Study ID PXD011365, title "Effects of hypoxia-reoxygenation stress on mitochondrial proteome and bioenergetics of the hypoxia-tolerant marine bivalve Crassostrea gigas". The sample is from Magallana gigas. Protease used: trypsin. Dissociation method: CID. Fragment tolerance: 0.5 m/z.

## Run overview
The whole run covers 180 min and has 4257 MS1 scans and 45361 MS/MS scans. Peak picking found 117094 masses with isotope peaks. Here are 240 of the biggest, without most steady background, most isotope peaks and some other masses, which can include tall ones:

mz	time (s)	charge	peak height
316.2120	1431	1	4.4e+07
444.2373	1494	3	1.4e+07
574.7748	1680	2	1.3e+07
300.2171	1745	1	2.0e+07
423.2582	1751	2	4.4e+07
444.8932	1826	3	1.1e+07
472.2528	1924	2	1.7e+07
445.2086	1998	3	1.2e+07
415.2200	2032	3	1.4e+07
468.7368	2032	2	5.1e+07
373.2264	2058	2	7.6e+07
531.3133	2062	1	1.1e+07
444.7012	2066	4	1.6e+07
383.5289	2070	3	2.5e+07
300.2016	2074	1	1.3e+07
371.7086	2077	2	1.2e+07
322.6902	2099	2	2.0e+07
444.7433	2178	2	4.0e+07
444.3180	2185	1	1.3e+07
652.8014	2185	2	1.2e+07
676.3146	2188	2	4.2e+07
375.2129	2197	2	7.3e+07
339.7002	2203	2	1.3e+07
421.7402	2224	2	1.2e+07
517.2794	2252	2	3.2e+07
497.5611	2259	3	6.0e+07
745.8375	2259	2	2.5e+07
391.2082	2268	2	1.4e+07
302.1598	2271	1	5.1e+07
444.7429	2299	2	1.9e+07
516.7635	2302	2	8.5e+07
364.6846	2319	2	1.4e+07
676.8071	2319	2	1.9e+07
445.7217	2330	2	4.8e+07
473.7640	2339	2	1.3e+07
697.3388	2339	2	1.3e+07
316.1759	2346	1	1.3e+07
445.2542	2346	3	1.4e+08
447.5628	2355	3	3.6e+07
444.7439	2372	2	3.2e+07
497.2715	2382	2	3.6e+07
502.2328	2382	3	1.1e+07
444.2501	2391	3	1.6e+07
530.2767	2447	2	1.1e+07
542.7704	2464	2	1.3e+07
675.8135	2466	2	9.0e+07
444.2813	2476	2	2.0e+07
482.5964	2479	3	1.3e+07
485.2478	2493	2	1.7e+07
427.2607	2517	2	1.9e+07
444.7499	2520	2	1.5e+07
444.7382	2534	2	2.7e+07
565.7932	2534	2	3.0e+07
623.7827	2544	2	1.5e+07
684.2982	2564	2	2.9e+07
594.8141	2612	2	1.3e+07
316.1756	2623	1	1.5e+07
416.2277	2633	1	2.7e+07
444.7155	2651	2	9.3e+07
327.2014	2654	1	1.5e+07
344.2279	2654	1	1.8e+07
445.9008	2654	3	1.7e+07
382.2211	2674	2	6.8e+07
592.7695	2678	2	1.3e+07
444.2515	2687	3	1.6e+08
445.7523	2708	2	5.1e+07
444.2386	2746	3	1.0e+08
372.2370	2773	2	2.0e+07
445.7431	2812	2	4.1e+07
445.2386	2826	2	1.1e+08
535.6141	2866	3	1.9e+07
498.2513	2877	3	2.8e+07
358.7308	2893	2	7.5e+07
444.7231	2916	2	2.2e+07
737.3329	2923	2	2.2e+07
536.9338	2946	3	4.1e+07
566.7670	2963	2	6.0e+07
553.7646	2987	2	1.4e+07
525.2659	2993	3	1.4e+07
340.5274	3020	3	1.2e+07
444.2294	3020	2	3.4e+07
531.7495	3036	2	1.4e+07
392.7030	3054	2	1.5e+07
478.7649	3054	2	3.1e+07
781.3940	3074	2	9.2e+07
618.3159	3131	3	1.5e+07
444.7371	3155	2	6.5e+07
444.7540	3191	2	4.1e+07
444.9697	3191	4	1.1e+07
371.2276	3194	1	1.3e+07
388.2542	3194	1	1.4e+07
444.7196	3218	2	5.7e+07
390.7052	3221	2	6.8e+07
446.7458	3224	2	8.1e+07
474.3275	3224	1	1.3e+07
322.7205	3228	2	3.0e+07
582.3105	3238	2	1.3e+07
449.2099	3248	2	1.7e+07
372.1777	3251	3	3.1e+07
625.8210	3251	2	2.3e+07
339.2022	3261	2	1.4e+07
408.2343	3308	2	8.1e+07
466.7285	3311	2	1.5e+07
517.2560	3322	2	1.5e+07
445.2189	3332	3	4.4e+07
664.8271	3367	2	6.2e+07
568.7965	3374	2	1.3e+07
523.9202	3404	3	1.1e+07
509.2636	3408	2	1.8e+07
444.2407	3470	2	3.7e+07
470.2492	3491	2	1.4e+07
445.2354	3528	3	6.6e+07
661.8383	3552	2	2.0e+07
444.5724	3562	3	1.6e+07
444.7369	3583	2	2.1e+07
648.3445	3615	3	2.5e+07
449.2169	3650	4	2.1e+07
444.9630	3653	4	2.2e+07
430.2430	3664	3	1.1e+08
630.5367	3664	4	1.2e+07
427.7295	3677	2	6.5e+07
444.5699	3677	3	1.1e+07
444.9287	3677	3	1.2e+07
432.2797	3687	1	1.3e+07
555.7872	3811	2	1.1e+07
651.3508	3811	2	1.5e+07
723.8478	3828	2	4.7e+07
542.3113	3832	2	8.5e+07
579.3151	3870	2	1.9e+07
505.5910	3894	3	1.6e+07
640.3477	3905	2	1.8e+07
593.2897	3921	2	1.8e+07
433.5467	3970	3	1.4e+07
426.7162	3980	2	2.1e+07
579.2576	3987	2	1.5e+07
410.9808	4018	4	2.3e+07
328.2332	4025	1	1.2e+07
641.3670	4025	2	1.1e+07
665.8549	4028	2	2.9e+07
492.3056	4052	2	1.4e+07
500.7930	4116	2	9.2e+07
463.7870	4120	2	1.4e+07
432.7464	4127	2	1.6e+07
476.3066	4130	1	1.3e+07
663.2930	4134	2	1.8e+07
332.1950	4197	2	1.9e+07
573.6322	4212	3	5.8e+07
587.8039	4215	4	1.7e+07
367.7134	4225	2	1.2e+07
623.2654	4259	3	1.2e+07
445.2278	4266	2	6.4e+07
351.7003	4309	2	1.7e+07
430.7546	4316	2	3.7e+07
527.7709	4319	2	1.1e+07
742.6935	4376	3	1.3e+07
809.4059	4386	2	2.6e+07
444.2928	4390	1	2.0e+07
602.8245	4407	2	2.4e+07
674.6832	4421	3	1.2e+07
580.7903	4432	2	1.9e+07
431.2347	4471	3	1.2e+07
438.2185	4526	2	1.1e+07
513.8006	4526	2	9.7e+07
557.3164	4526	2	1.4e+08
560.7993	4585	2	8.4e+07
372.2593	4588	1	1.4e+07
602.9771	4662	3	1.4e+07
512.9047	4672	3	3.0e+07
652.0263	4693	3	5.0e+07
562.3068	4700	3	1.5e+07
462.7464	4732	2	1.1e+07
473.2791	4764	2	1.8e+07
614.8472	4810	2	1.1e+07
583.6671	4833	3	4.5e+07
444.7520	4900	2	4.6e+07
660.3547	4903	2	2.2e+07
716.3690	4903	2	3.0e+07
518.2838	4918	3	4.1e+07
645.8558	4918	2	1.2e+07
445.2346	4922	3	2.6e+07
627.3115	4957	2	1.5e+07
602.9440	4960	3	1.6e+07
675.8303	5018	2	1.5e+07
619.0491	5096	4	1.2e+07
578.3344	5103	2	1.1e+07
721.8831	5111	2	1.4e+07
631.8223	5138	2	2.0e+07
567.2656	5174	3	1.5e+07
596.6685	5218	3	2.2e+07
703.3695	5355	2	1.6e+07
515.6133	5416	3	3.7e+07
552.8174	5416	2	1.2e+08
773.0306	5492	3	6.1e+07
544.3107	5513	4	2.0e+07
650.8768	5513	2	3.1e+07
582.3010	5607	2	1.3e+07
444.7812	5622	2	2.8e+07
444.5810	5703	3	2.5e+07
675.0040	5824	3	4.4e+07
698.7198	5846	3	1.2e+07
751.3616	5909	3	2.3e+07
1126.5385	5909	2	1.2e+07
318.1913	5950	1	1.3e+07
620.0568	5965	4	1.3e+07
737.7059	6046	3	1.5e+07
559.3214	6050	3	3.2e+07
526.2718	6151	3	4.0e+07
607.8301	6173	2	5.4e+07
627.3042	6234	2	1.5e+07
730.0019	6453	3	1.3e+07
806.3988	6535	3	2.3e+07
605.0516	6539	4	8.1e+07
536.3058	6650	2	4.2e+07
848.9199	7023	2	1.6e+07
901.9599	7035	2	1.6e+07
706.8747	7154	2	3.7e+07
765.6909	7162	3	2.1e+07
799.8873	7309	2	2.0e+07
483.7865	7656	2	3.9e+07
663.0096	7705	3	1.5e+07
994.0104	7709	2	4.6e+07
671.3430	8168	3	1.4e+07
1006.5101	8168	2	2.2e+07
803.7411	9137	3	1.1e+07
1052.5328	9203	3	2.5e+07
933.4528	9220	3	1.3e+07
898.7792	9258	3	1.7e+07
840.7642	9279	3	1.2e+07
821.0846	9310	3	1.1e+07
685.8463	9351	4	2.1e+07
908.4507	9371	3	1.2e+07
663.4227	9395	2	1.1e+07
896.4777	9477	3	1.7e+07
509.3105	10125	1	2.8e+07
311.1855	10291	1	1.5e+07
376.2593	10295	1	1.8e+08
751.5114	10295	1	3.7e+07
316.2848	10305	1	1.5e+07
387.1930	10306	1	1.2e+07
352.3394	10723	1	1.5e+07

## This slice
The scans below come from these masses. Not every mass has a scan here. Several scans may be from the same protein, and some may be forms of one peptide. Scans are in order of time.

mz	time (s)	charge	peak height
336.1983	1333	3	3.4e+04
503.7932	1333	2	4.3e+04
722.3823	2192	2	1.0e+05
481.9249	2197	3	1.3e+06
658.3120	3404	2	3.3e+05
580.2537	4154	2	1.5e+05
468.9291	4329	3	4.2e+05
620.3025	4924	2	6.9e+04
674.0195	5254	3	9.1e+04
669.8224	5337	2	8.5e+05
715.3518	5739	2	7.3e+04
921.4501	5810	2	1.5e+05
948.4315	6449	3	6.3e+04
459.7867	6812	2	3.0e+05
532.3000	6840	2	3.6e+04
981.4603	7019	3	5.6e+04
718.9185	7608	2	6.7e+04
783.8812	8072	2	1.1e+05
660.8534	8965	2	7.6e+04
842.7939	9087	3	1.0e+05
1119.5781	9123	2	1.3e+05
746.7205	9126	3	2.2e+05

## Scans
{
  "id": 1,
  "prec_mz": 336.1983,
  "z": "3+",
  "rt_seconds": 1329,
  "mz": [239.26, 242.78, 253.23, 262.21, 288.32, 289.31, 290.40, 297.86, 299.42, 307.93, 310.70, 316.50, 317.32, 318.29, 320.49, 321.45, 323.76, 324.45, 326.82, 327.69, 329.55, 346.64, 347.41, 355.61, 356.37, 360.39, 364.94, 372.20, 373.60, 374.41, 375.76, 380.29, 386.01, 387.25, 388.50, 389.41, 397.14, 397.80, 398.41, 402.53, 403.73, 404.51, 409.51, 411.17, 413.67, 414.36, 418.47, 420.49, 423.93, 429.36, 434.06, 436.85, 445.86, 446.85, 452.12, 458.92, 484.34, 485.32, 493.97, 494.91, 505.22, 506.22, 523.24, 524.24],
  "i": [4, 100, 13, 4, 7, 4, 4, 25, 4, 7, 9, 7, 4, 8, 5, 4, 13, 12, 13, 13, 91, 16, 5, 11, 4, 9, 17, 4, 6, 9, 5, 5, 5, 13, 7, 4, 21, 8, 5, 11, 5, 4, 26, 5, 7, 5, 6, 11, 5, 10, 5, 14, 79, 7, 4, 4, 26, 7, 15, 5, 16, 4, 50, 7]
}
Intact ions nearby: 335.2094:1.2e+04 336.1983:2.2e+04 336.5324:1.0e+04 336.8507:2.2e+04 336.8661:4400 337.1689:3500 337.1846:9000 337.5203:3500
Rank 1: NHVTAPVIR
Posterior probability: 0.90
Close rivals: n/a
Fragment assignments: 242.78: y4++ | 310.70: b6++ | 360.39: b7++ | 387.25: y3 | 452.12: b4 | 484.34: y4 | 485.32: y4 M+1 | 523.24: b5 | 524.24: b5 M+1

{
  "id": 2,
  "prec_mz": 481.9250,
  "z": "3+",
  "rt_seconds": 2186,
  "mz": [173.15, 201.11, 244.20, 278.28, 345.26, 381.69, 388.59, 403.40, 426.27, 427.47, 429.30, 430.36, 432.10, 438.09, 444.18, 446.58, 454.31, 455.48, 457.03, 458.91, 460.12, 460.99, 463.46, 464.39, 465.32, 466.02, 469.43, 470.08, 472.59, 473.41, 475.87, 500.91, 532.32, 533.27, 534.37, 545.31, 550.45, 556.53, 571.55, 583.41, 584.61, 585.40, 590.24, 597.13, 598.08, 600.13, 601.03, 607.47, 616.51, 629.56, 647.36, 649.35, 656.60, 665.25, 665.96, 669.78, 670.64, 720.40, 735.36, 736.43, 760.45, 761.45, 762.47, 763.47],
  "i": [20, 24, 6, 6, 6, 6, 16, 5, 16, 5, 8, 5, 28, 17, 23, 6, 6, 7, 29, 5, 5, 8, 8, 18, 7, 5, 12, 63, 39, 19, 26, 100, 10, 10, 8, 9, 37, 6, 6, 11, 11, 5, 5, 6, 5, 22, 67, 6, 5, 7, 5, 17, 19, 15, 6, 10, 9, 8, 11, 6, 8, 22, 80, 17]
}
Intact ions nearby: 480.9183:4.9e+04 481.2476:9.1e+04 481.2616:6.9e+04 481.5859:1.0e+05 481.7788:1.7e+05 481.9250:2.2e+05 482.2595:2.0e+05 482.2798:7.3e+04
Rank 1: GGETVGNVGKPAVMK
Posterior probability: 0.99
Close rivals: n/a
Fragment assignments: 278.28: y2 | 345.26: b4 | 426.27: b5-H2O | 427.47: b5-H2O M+1 | 444.18: b5 | 472.59: y9++ | 500.91: y10++ | 545.31: y5 | 550.45: y11++ | 601.03: y12++ | 649.35: b14++ | 665.25: y13++

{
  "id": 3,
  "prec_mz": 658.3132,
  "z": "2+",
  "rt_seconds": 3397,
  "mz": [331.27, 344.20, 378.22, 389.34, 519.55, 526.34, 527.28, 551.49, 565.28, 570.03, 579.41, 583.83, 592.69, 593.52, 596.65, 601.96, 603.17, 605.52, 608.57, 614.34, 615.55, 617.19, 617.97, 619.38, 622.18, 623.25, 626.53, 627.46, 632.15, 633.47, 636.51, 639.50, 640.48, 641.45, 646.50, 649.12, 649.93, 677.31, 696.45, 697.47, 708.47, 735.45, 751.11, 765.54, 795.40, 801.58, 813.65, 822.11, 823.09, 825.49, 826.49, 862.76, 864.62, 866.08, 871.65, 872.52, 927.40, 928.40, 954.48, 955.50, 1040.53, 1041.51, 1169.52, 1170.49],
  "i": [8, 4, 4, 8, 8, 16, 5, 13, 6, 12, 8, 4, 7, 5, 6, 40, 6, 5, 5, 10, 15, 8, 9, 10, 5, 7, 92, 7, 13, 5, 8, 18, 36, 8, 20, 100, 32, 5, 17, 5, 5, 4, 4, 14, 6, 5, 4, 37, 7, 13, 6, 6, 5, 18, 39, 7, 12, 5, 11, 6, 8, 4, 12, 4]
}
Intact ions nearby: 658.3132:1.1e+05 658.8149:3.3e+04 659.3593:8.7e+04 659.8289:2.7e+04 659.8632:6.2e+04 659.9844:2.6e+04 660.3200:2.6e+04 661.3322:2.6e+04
Rank 1: (ac)-ATM(ox)EEGLHLEK
Posterior probability: 0.99
Close rivals: n/a
Fragment assignments: 344.20: b3-H2O | 389.34: y3 | 526.34: y4 | 527.28: y4 M+1 | 551.49: y9++ | 601.96: y10++ | 639.50: y5 | 649.12: precursor-H2O++ | 677.31: b6 | 696.45: y6 | 697.47: y6 M+1 | 825.49: y7 | 826.49: y7 M+1 | 927.40: b8 | 928.40: b8 M+1 | 954.48: y8 | 955.50: y8 M+1 | 1040.53: b9 | 1041.51: b9 M+1 | 1169.52: b10 | 1170.49: b10 M+1

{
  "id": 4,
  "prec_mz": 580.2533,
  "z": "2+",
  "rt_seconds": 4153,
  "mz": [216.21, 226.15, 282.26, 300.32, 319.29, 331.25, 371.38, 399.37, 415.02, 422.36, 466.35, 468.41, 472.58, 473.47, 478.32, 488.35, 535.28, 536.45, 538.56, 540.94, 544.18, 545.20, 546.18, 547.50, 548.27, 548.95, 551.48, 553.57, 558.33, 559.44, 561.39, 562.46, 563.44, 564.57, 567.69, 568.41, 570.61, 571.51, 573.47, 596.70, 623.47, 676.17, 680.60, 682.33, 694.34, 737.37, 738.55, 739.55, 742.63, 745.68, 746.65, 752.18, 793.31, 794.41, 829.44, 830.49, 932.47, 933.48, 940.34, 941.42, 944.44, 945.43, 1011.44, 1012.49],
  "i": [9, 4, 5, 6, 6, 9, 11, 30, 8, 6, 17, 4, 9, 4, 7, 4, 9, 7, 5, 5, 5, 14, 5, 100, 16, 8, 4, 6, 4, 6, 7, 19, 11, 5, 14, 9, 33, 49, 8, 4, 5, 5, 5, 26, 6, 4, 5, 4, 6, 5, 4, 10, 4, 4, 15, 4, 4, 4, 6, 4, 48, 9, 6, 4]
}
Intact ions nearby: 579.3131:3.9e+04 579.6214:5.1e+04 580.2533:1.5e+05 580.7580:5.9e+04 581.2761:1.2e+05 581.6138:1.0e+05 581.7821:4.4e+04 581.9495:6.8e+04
Rank 1: SQDFTDFGSR
Posterior probability: 0.99
Close rivals: n/a
Fragment assignments: 216.21: b2 | 319.29: y3 | 331.25: b3 | 466.35: y4 | 478.32: b4 | 561.39: b5-H2O | 571.51: precursor-H2O++ | 682.33: y6 | 694.34: b6 | 829.44: y7 | 830.49: y7 M+1 | 944.44: y8 | 945.43: y8 M+1

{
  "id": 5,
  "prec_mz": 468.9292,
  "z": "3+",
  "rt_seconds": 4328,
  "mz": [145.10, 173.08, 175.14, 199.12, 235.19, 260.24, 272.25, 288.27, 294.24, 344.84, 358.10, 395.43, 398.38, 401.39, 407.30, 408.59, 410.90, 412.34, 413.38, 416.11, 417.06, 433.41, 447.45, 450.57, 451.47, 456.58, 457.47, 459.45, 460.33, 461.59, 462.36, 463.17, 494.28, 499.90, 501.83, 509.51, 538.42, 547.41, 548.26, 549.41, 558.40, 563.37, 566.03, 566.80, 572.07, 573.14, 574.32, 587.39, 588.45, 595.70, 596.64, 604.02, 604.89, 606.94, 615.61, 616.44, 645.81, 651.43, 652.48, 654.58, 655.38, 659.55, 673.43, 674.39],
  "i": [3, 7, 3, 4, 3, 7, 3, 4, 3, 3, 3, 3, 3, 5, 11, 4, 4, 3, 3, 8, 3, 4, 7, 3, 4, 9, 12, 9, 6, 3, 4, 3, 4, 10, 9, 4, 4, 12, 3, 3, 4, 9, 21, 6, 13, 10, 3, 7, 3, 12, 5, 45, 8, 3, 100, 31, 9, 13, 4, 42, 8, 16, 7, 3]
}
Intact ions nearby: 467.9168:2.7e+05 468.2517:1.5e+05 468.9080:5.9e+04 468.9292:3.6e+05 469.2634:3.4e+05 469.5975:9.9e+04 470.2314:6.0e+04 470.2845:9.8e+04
Rank 1: PTITVNKEDLFK
Posterior probability: 0.99
Close rivals: n/a
Fragment assignments: 199.12: b2 | 407.30: y3 | 499.90: b9++ | 547.41: y9++ or b10-H2O++ | 604.02: y10++ | 651.43: y5 | 652.48: y5 M+1 | 654.58: y11++

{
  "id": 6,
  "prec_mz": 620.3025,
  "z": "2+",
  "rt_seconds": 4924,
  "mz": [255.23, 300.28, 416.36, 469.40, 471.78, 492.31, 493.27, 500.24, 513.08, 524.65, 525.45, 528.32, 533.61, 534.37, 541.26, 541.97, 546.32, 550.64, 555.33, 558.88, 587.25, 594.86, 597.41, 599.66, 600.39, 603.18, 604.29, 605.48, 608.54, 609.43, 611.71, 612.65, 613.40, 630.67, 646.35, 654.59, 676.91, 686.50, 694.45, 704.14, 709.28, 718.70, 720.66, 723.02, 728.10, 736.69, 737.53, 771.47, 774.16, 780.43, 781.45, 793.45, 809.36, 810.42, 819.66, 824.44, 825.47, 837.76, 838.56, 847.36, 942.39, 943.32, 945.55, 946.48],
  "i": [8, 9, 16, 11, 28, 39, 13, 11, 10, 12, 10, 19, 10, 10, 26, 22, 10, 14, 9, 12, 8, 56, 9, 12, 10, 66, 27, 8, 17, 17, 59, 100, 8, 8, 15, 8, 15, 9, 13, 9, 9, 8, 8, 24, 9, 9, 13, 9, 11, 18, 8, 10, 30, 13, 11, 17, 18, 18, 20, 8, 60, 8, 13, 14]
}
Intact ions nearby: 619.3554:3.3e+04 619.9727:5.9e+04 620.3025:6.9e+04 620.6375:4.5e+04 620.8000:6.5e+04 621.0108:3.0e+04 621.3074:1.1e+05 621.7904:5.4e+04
Rank 1: (ac)-MEKDYDVLGK
Posterior probability: 0.55
Close rivals: n/a
Fragment assignments: 300.28: y3-NH3 | 416.36: y4 | 469.40: y8++ | 528.32: b4-H2O | 546.32: b4 | 611.71: precursor-H2O++ | 694.45: y6 | 709.28: b5 | 809.36: y7 | 810.42: y7 M+1 | 824.44: b6

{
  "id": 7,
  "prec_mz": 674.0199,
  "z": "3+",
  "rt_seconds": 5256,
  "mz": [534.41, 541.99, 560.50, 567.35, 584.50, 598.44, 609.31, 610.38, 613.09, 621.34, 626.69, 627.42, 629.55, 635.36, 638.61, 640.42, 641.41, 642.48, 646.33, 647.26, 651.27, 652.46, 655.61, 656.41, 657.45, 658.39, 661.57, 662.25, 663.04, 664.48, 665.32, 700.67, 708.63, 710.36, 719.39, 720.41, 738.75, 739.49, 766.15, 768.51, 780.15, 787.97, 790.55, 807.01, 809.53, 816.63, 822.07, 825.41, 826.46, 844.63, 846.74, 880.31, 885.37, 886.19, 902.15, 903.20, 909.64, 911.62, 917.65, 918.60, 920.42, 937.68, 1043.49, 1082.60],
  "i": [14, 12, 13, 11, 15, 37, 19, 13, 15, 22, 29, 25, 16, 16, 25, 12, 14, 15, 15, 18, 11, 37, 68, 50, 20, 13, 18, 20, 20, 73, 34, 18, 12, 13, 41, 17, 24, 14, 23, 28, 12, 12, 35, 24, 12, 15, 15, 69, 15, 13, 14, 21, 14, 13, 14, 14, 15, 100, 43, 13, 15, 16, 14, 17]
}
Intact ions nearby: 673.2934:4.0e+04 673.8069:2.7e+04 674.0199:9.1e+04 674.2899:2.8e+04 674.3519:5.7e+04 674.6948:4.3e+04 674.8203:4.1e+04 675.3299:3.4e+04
Rank 1: VVELPKTEEGLGFNVM(ox)GGK
Posterior probability: 0.99
Close rivals: n/a
Fragment assignments: 541.99: b10++ | 598.44: b11++ | 621.34: y6 | 700.67: b13++ | 768.51: y7 | 790.55: y15++ | 807.01: b15++ | 825.41: y8 | 826.46: y8 M+1 | 911.62: y17++ | 937.68: b18++ | 1082.60: b10

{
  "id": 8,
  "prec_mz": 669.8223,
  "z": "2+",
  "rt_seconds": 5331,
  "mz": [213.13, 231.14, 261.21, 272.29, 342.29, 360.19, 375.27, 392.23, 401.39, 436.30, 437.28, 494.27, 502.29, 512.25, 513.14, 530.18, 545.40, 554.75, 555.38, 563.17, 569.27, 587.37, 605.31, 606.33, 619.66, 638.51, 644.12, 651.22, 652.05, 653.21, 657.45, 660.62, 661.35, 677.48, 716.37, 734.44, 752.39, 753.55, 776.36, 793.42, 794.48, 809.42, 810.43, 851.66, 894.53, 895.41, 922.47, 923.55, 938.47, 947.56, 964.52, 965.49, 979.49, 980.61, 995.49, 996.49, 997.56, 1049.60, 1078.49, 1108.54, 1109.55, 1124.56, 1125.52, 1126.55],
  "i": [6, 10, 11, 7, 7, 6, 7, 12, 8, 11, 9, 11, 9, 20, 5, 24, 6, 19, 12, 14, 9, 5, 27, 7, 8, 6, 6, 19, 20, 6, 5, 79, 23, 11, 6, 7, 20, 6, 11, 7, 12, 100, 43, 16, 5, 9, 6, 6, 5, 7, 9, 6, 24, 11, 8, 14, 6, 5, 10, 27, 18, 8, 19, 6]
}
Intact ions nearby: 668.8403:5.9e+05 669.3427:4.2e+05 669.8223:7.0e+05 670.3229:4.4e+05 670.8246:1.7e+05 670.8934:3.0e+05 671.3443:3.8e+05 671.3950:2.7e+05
Rank 1: TEEGLGFNVMGGK
Posterior probability: 0.99
Close rivals: n/a
Fragment assignments: 213.13: b2-H2O | 231.14: b2 | 261.21: y3 | 360.19: b3 | 375.27: y4-NH3 | 392.23: y4 | 502.29: a5 | 512.25: b5-H2O | 513.14: b5-H2O M+1 | 530.18: b5 | 554.75: y11++ | 569.27: b6-H2O | 587.37: b6 | 605.31: y6 | 606.33: y6 M+1 | 660.62: precursor-H2O++ | 716.37: b7-H2O | 734.44: b7 | 752.39: y7 | 753.55: y7 M+1 | 809.42: y8 | 810.43: y8 M+1 | 922.47: y9 | 947.56: b9 | 979.49: y10 | 980.61: y10 M+1 | 1078.49: b10 | 1108.54: y11 | 1109.55: y11 M+1

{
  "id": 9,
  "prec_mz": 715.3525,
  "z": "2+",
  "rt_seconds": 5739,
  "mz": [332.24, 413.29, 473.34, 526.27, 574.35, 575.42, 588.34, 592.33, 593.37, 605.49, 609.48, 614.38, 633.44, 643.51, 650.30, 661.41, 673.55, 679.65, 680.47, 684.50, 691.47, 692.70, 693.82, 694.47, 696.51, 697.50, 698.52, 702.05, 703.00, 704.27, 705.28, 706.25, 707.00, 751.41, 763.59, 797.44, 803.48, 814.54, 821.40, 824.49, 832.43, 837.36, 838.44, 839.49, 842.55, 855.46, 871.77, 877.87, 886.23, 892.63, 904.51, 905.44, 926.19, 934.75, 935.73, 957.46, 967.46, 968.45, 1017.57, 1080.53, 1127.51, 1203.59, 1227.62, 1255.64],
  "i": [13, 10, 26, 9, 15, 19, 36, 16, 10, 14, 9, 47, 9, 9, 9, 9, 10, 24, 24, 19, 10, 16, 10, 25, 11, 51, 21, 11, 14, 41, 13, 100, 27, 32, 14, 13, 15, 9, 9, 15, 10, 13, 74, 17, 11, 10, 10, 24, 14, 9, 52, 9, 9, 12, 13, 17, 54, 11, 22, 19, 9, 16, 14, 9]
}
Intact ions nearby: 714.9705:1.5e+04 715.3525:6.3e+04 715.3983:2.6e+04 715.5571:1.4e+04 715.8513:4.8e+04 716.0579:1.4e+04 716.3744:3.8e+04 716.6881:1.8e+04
Rank 1: TTFLESYN(deam)GLQR
Posterior probability: 0.99
Close rivals: n/a
Fragment assignments: 332.24: b3-H2O | 473.34: y4 | 574.35: b5-H2O | 588.34: y5 | 592.33: b5 | 614.38: y10++ | 661.41: b6-H2O | 706.25: precursor-H2O++ | 751.41: y6 | 821.40: y7-NH3 | 824.49: b7-H2O | 838.44: y7 | 839.49: y7 M+1 | 842.55: b7 | 957.46: b8 | 967.46: y8 | 968.45: y8 M+1 | 1080.53: y9 | 1127.51: b10 | 1227.62: y10 | 1255.64: b11

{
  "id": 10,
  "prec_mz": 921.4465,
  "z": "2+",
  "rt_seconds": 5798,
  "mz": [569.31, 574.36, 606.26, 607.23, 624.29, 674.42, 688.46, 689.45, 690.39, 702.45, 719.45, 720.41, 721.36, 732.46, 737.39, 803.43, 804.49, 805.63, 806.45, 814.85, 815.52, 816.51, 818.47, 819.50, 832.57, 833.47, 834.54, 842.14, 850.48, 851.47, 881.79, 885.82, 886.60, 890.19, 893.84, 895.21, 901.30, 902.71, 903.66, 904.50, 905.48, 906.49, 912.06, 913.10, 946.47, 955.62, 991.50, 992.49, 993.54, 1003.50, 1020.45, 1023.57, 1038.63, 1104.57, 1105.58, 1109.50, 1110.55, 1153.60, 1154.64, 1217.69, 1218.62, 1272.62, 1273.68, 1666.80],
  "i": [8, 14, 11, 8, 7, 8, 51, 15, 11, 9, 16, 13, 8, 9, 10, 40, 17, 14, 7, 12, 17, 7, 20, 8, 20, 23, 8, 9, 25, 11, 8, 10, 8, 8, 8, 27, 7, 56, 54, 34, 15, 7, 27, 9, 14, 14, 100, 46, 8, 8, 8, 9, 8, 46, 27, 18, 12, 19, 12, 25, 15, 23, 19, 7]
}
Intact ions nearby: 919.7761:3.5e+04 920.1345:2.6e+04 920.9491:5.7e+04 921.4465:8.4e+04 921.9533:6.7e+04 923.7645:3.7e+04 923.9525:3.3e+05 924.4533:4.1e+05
Rank 1: SATSNYLLSTDPTDLSR via the M+1 peak
Posterior probability: 0.90
Close rivals: n/a
Fragment assignments: 574.36: y5-NH3 | 606.26: b6-H2O | 624.29: b6 | 688.46: y6 | 689.45: y6 M+1 | 719.45: b7-H2O | 737.39: b7 | 803.43: y7 | 804.49: y7 M+1 | 833.47: b8-NH3 | 834.54: b8-NH3 M+1 | 842.14: y15++ | 850.48: b8 | 851.47: b8 M+1 | 904.50: y8 | 905.48: y8 M+1 | 912.06: precursor-H2O++ | 991.50: y9 | 992.49: y9 M+1 | 1020.45: b10-H2O | 1038.63: b10 | 1104.57: y10 | 1105.58: y10 M+1 | 1153.60: b11 | 1154.64: b11 M+1 | 1217.69: y11 | 1218.62: y11 M+1 | 1666.80: b16

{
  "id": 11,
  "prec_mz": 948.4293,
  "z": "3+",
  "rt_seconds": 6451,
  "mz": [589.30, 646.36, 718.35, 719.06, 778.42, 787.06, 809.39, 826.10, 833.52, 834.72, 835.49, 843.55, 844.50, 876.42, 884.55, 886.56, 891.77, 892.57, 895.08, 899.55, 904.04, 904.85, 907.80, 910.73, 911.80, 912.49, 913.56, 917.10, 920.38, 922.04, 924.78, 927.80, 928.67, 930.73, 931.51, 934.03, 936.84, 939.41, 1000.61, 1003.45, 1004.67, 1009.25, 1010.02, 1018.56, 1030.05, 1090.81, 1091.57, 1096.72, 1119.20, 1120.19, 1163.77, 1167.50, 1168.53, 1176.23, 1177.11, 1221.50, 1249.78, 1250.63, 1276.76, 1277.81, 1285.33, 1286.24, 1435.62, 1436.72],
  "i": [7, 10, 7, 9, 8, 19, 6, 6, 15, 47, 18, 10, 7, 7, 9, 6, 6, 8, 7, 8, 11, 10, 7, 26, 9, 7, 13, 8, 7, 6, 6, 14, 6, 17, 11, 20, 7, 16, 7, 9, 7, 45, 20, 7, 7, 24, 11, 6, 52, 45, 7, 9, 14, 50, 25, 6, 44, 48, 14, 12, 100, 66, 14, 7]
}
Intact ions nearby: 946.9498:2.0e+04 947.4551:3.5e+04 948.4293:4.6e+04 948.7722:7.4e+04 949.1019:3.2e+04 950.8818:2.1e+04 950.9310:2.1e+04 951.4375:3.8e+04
Rank 1: LC(cam)AFN(deam)GYDSEIHPGISQEFQTAAMR
Posterior probability: 0.75
Close rivals: LC(cam)AFNGYDSEIHPGISQEFQTAAMR via the M+1 peak, 0.05
Fragment assignments under the best match: 589.30: b5-H2O | 646.36: b6-H2O | 718.35: y13++ | 787.06: y14++ | 809.39: b7-H2O | 843.55: y15++ | 907.80: y16++ | 1009.25: y18++ | 1090.81: y19++ | 1119.20: y20++ | 1167.50: y21-H2O++ | 1168.53: y10 | 1176.23: y21++ | 1249.78: y22++ | 1276.76: y23-H2O++ | 1285.33: y23++ | 1435.62: y13 | 1436.72: y13 M+1

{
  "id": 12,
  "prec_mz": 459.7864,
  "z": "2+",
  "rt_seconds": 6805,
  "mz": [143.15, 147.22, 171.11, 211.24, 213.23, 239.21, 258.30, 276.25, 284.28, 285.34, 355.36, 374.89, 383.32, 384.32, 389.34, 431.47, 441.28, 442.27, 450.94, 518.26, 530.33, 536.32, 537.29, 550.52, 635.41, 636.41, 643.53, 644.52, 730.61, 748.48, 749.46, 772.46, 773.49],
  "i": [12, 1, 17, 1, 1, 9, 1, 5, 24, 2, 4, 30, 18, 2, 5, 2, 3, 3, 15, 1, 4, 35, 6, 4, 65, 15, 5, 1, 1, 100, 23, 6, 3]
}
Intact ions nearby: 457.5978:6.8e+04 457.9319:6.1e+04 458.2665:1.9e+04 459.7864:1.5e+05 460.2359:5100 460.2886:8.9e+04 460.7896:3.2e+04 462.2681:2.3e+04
Rank 1: GLLVFLEK
Posterior probability: 0.99
Close rivals: n/a
Fragment assignments: 143.15: a2 | 147.22: y1 | 171.11: b2 | 276.25: y2 | 284.28: b3 | 355.36: a4 | 374.89: y6++ | 383.32: b4 | 384.32: b4 M+1 | 389.34: y3 | 450.94: precursor-H2O++ | 530.33: b5 | 536.32: y4 | 537.29: y4 M+1 | 635.41: y5 | 636.41: y5 M+1 | 643.53: b6 | 644.52: b6 M+1 | 748.48: y6 | 749.46: y6 M+1 | 772.46: b7 | 773.49: b7 M+1

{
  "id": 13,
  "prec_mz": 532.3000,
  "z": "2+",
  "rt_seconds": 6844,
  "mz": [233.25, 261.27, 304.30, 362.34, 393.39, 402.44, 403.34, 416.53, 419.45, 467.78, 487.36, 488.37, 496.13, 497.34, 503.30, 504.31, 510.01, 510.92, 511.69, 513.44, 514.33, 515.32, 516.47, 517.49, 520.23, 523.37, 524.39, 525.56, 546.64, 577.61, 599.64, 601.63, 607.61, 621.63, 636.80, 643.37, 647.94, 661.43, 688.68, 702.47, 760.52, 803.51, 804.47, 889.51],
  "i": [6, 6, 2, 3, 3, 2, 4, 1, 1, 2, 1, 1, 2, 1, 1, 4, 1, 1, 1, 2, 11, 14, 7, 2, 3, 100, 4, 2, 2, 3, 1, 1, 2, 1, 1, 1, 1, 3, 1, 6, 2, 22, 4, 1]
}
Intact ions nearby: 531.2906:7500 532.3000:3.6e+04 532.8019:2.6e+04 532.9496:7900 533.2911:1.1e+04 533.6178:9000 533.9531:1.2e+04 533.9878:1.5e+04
Rank 1: LFTWLVER
Posterior probability: 0.99
Close rivals: n/a
Fragment assignments: 233.25: a2 | 261.27: b2 | 304.30: y2 | 362.34: b3 | 393.39: y6-H2O++ | 402.44: y6++ | 403.34: y3 | 523.37: precursor-H2O++ | 661.43: b5 | 702.47: y5 | 803.51: y6 | 804.47: y6 M+1

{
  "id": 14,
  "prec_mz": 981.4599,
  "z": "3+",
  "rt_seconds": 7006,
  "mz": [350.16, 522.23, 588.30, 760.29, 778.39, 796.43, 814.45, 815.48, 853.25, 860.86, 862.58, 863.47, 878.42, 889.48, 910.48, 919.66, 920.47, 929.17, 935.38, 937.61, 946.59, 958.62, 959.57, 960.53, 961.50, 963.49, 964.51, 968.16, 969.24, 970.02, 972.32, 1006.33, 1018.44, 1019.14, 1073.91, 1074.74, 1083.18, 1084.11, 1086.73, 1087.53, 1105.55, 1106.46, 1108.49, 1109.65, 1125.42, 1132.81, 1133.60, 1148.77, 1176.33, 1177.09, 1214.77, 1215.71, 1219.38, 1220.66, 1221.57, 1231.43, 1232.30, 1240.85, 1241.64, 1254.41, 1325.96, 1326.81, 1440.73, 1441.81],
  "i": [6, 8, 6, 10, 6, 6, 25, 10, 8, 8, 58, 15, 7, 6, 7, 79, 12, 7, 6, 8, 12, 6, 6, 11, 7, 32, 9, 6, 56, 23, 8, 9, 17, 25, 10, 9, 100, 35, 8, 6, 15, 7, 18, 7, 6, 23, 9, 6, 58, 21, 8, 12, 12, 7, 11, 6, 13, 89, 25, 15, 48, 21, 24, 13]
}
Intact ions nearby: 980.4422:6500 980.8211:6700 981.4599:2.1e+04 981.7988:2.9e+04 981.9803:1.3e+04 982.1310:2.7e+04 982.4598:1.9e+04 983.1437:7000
Rank 1: YEGIESVEVVNPC(pam)GTSVMYPELHYR
Posterior probability: 0.65
Close rivals: n/a
Fragment assignments: 350.16: b3 | 588.30: y4 | 760.29: b7-H2O | 778.39: b7 | 796.43: y6-H2O | 814.45: y6 | 815.48: y6 M+1 | 862.58: y14++ | 889.48: b8-H2O | 910.48: y15-H2O++ | 919.66: y15++ | 959.57: y7-H2O | 969.24: y16++ | 1006.33: b9 | 1018.44: y17++ | 1083.18: y18++ | 1105.55: b10 | 1106.46: b10 M+1 | 1108.49: y8 | 1109.65: y8 M+1 | 1132.81: y19++ | 1176.33: y20++ | 1219.38: b11 | 1240.85: y21++ | 1325.96: y23++

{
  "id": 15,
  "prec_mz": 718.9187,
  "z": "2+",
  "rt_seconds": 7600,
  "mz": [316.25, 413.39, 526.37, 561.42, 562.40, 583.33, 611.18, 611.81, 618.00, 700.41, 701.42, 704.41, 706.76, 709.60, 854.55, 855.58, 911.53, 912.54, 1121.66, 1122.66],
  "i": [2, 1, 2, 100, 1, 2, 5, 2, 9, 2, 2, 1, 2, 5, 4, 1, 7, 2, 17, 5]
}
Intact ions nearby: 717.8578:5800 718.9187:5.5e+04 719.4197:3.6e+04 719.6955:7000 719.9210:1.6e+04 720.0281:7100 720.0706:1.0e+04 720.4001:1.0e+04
Rank 1: MAIPLGPDQLLLR
Posterior probability: 0.90
Close rivals: n/a
Fragment assignments: 316.25: b3 | 526.37: b5 | 561.42: y10++ | 583.33: b6 | 618.00: y11++ | 854.55: y7 | 855.58: y7 M+1 | 911.53: y8 | 912.54: y8 M+1 | 1121.66: y10 | 1122.66: y10 M+1

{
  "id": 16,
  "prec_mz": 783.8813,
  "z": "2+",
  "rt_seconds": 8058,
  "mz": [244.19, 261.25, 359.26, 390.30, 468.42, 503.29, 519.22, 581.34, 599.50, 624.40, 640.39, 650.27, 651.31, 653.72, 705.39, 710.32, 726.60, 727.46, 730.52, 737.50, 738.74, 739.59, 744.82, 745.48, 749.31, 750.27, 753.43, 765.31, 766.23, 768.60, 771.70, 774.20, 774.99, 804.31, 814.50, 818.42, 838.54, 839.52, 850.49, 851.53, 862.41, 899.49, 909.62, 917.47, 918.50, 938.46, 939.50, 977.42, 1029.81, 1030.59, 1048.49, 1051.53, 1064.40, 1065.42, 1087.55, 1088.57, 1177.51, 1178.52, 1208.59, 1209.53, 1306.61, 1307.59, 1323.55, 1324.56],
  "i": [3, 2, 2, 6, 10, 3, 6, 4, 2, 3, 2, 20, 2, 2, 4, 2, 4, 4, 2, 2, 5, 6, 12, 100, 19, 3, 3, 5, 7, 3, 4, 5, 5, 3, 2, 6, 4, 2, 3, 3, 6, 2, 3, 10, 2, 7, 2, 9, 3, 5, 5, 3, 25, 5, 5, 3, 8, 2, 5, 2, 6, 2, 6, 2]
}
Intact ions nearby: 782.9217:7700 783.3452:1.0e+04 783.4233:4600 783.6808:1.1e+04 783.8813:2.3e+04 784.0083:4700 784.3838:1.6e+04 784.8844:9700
Rank 1: LFEISDIVMC(cam)DPK
Posterior probability: 0.99
Close rivals: n/a
Fragment assignments: 244.19: y2 | 261.25: b2 | 359.26: y3 | 390.30: b3 | 503.29: b4 | 519.22: y4 | 650.27: y5 | 651.31: y5 M+1 | 705.39: b6 | 749.31: y6 | 750.27: y6 M+1 | 774.99: precursor-H2O++ | 818.42: b7 | 862.41: y7 | 899.49: b8-H2O | 917.47: b8 | 918.50: b8 M+1 | 977.42: y8 | 1030.59: b9-H2O | 1048.49: b9 | 1064.40: y9 | 1065.42: y9 M+1 | 1177.51: y10 | 1178.52: y10 M+1 | 1208.59: b10 | 1209.53: b10 M+1 | 1306.61: y11 | 1307.59: y11 M+1 | 1323.55: b11 | 1324.56: b11 M+1

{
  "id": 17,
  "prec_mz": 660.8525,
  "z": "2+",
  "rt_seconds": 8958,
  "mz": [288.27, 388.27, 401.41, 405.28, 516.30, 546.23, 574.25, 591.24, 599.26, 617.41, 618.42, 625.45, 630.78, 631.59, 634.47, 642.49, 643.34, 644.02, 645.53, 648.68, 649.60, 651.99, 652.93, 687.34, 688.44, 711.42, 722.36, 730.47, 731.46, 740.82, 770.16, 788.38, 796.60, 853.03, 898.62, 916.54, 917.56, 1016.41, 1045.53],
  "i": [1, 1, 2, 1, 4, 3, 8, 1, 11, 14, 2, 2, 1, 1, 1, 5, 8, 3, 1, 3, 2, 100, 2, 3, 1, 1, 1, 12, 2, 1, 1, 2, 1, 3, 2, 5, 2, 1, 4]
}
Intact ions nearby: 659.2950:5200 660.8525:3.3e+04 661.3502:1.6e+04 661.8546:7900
Rank 1: QFEWLTDIIR
Posterior probability: 0.99
Close rivals: n/a
Fragment assignments: 401.41: y3 | 516.30: y4 | 574.25: b4-NH3 | 599.26: y5-H2O | 617.41: y5 | 618.42: y5 M+1 | 651.99: precursor-H2O++ | 687.34: b5-NH3 | 688.44: b5-NH3 M+1 | 730.47: y6 | 731.46: y6 M+1 | 788.38: b6-NH3 | 916.54: y7 | 917.56: y7 M+1 | 1045.53: y8

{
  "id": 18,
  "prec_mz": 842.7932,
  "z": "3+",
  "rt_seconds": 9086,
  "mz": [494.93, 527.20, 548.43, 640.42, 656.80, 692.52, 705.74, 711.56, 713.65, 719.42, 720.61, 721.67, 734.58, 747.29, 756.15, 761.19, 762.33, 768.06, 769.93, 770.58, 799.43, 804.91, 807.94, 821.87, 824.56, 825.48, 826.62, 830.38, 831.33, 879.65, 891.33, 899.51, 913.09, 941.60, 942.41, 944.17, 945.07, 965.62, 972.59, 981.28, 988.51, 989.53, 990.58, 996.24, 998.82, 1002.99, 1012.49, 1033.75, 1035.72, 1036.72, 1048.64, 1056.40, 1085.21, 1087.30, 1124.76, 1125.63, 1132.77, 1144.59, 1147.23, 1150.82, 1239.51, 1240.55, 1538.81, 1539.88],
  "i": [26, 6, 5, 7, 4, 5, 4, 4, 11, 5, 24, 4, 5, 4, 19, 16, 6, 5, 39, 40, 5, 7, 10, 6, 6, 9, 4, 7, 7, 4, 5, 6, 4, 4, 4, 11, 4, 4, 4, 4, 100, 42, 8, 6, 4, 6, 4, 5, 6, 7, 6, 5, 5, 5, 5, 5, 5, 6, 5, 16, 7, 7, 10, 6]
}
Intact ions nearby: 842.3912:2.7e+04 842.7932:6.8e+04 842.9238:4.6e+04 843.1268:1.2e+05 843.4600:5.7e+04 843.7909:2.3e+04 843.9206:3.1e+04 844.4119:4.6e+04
Rank 1: LLGATAIEDKLQEGVPETISNLSK
Posterior probability: 0.99
Close rivals: n/a
Fragment assignments: 494.93: y9++ | 527.20: b6 | 640.42: b7 | 720.61: b14++ | 761.19: b15-H2O++ | 769.93: b15++ | 821.87: y15++ | 879.65: y16++ | 891.33: y8 | 944.17: y17++ | 988.51: y9 | 989.53: y9 M+1 | 1012.49: b10 | 1033.75: b20++ | 1125.63: b11 | 1144.59: y11 | 1147.23: b22++ | 1150.82: y22++ | 1538.81: b15 | 1539.88: b15 M+1

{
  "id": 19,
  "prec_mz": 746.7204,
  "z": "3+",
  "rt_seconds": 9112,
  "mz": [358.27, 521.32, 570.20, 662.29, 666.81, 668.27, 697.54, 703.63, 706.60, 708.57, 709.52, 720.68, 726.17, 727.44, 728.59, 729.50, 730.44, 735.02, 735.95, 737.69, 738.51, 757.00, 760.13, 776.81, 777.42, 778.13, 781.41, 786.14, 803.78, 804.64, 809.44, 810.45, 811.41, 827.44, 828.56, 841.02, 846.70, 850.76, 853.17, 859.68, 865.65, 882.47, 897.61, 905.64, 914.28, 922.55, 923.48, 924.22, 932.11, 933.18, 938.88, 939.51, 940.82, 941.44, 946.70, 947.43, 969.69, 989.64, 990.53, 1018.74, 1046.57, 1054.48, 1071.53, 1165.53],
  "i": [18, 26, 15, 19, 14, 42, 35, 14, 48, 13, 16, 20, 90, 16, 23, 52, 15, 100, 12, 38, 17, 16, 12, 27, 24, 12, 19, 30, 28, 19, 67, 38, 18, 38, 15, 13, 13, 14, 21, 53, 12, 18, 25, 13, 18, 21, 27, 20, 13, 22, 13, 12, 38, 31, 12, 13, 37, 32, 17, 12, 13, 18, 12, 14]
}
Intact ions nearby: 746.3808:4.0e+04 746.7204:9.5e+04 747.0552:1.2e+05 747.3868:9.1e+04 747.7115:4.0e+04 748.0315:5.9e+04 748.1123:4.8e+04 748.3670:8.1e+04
Rank 1: QQLNEITPFIDGTLFYGPGK
Posterior probability: 0.99
Close rivals: n/a
Fragment assignments: 358.27: y4 | 521.32: y5 | 668.27: y6 | 706.60: y13++ | 726.17: b6 | 729.50: b13++ | 757.00: y14++ | 781.41: y7 | 786.14: b14++ | 809.44: b7-H2O | 810.45: b7-H2O M+1 | 827.44: b7 | 828.56: b7 M+1 | 859.68: b15++ | 882.47: y8 | 932.11: b16-H2O++ | 939.51: y9 | 940.82: b16++ | 969.69: b17++ | 1046.57: b19++ or y19-H2O++ | 1054.48: y10 | 1071.53: b9

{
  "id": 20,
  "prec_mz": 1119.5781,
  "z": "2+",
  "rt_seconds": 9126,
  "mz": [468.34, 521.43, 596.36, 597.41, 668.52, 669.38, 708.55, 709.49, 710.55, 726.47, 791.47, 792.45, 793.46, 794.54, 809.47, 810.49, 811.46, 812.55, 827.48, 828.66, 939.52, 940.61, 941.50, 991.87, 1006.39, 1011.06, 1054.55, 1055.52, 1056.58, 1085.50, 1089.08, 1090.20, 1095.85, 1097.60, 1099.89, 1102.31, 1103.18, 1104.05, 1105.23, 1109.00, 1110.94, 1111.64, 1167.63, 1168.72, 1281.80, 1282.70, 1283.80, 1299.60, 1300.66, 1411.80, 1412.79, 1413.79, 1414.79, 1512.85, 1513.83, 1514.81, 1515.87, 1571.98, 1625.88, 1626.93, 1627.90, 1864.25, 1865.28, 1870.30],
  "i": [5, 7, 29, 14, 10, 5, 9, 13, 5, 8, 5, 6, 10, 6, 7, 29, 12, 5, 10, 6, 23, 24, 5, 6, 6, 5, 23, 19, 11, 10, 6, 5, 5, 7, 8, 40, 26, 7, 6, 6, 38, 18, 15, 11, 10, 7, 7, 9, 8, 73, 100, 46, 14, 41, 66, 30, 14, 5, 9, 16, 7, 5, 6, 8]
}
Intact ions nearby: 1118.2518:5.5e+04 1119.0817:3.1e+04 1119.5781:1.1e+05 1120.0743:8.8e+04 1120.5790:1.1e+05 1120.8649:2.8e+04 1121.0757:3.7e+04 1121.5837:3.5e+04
The same neutral mass as scan 19, in a different charge state and at about the same time. Shared peaks include that scan's b6, b7, y5, y6 and y9.
Rank 1: QQLNEITPFIDGTLFYGPGK
Posterior probability: 0.99
Close rivals: n/a
Fragment assignments: 521.43: y5 | 596.36: b5-NH3 | 597.41: b5-NH3 M+1 | 668.52: y6 | 669.38: y6 M+1 | 709.49: b6-NH3 | 710.55: b6-NH3 M+1 | 726.47: b6 | 809.47: b7-H2O | 810.49: b7-NH3 | 811.46: b7-NH3 M+1 | 827.48: b7 | 828.66: b7 M+1 | 939.52: y9 | 1054.55: y10 or b9-NH3 | 1110.94: precursor-H2O++ | 1167.63: y11 | 1168.72: y11 M+1 | 1281.80: b11-H2O | 1299.60: b11 | 1300.66: b11 M+1 | 1411.80: y13 | 1512.85: y14 | 1625.88: y15

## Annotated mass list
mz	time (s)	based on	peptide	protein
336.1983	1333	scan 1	NHVTAPVIR	Phospholipid-transporting ATPase (K1QAT2)
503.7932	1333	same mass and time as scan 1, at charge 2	NHVTAPVIR	Phospholipid-transporting ATPase (K1QAT2)
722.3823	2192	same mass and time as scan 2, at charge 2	GGETVGNVGKPAVMK	Microtubule-associated protein RP/EB family member 3 (K1QJL6)
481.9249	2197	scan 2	GGETVGNVGKPAVMK	Microtubule-associated protein RP/EB family member 3 (K1QJL6)
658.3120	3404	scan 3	(ac)-ATM(ox)EEGLHLEK	Protein lin-7 homolog (K1PTW4)
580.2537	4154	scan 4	SQDFTDFGSR	a variant or close relative of Phospholipid-transporting ATPase (K1QAT2)
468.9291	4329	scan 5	PTITVNKEDLFK	Phenylalanine--tRNA ligase beta subunit (A0A8W8KA07)
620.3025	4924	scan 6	(ac)-MEKDYDVLGK (uncertain)	Factor VIII intron 22 protein (A0A8W8M7W8), if the peptide is right
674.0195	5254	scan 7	VVELPKTEEGLGFNVM(ox)GGK	Protein lin-7 homolog (K1PTW4)
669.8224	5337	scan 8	TEEGLGFNVMGGK	Protein lin-7 homolog (K1PTW4)
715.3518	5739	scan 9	TTFLESYN(deam)GLQR	NAD(P)H oxidase (H2O2-forming) (A0A8W8I9Z0)
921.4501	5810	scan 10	SATSNYLLSTDPTDLSR via the M+1 peak	Tubby-like protein (A0A8W8JG85)
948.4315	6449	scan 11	LC(cam)AFN(deam)GYDSEIHPGISQEFQTAAMR (uncertain)	NAD(P)H oxidase (H2O2-forming) (A0A8W8I9Z0), if the peptide is right
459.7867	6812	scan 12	GLLVFLEK	Phenylalanine--tRNA ligase beta subunit (A0A8W8KA07)
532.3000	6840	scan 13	LFTWLVER	Myosin-XV (K1RD93)
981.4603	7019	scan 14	YEGIESVEVVNPC(pam)GTSVMYPELHYR (uncertain)	Phenylalanine--tRNA ligase beta subunit (A0A8W8KA07), if the peptide is right
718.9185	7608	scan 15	MAIPLGPDQLLLR	Phospholipid-transporting ATPase (K1QAT2)
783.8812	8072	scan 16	LFEISDIVMC(cam)DPK	Phenylalanine--tRNA ligase beta subunit (A0A8W8KA07)
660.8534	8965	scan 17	QFEWLTDIIR	NAD(P)H oxidase (H2O2-forming) (A0A8W8I9Z0)
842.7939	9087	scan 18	LLGATAIEDKLQEGVPETISNLSK	Phospholipid-transporting ATPase (K1QAT2)
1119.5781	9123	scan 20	QQLNEITPFIDGTLFYGPGK	NAD(P)H oxidase (H2O2-forming) (A0A8W8I9Z0)
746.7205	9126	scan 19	QQLNEITPFIDGTLFYGPGK	NAD(P)H oxidase (H2O2-forming) (A0A8W8I9Z0)

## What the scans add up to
- Scans 1, 4, 15 and 18: 4 peptides of Phospholipid-transporting ATPase (CGI_10023758, K1QAT2, Magallana gigas) or of its close relatives.
- Scans 3, 7 and 8: 3 peptides of Protein lin-7 homolog (CGI_10020984, K1PTW4, Magallana gigas). These scans cover residues 2-12 and 93-111 of its 198 residues.
- Scans 5, 12 and 16: 3 peptides of Phenylalanine--tRNA ligase beta subunit (A0A8W8KA07, Magallana gigas). These scans cover residues 2-13, 73-80 and 466-478 of its 584 residues. Scan 14 may belong here too.
- Scans 9, 17, 19 and 20: 3 peptides of NAD(P)H oxidase (H2O2-forming) (A0A8W8I9Z0, Magallana gigas). These scans cover residues 169-188, 1011-1022 and 1449-1458 of its 1573 residues. Scan 11 may belong here too.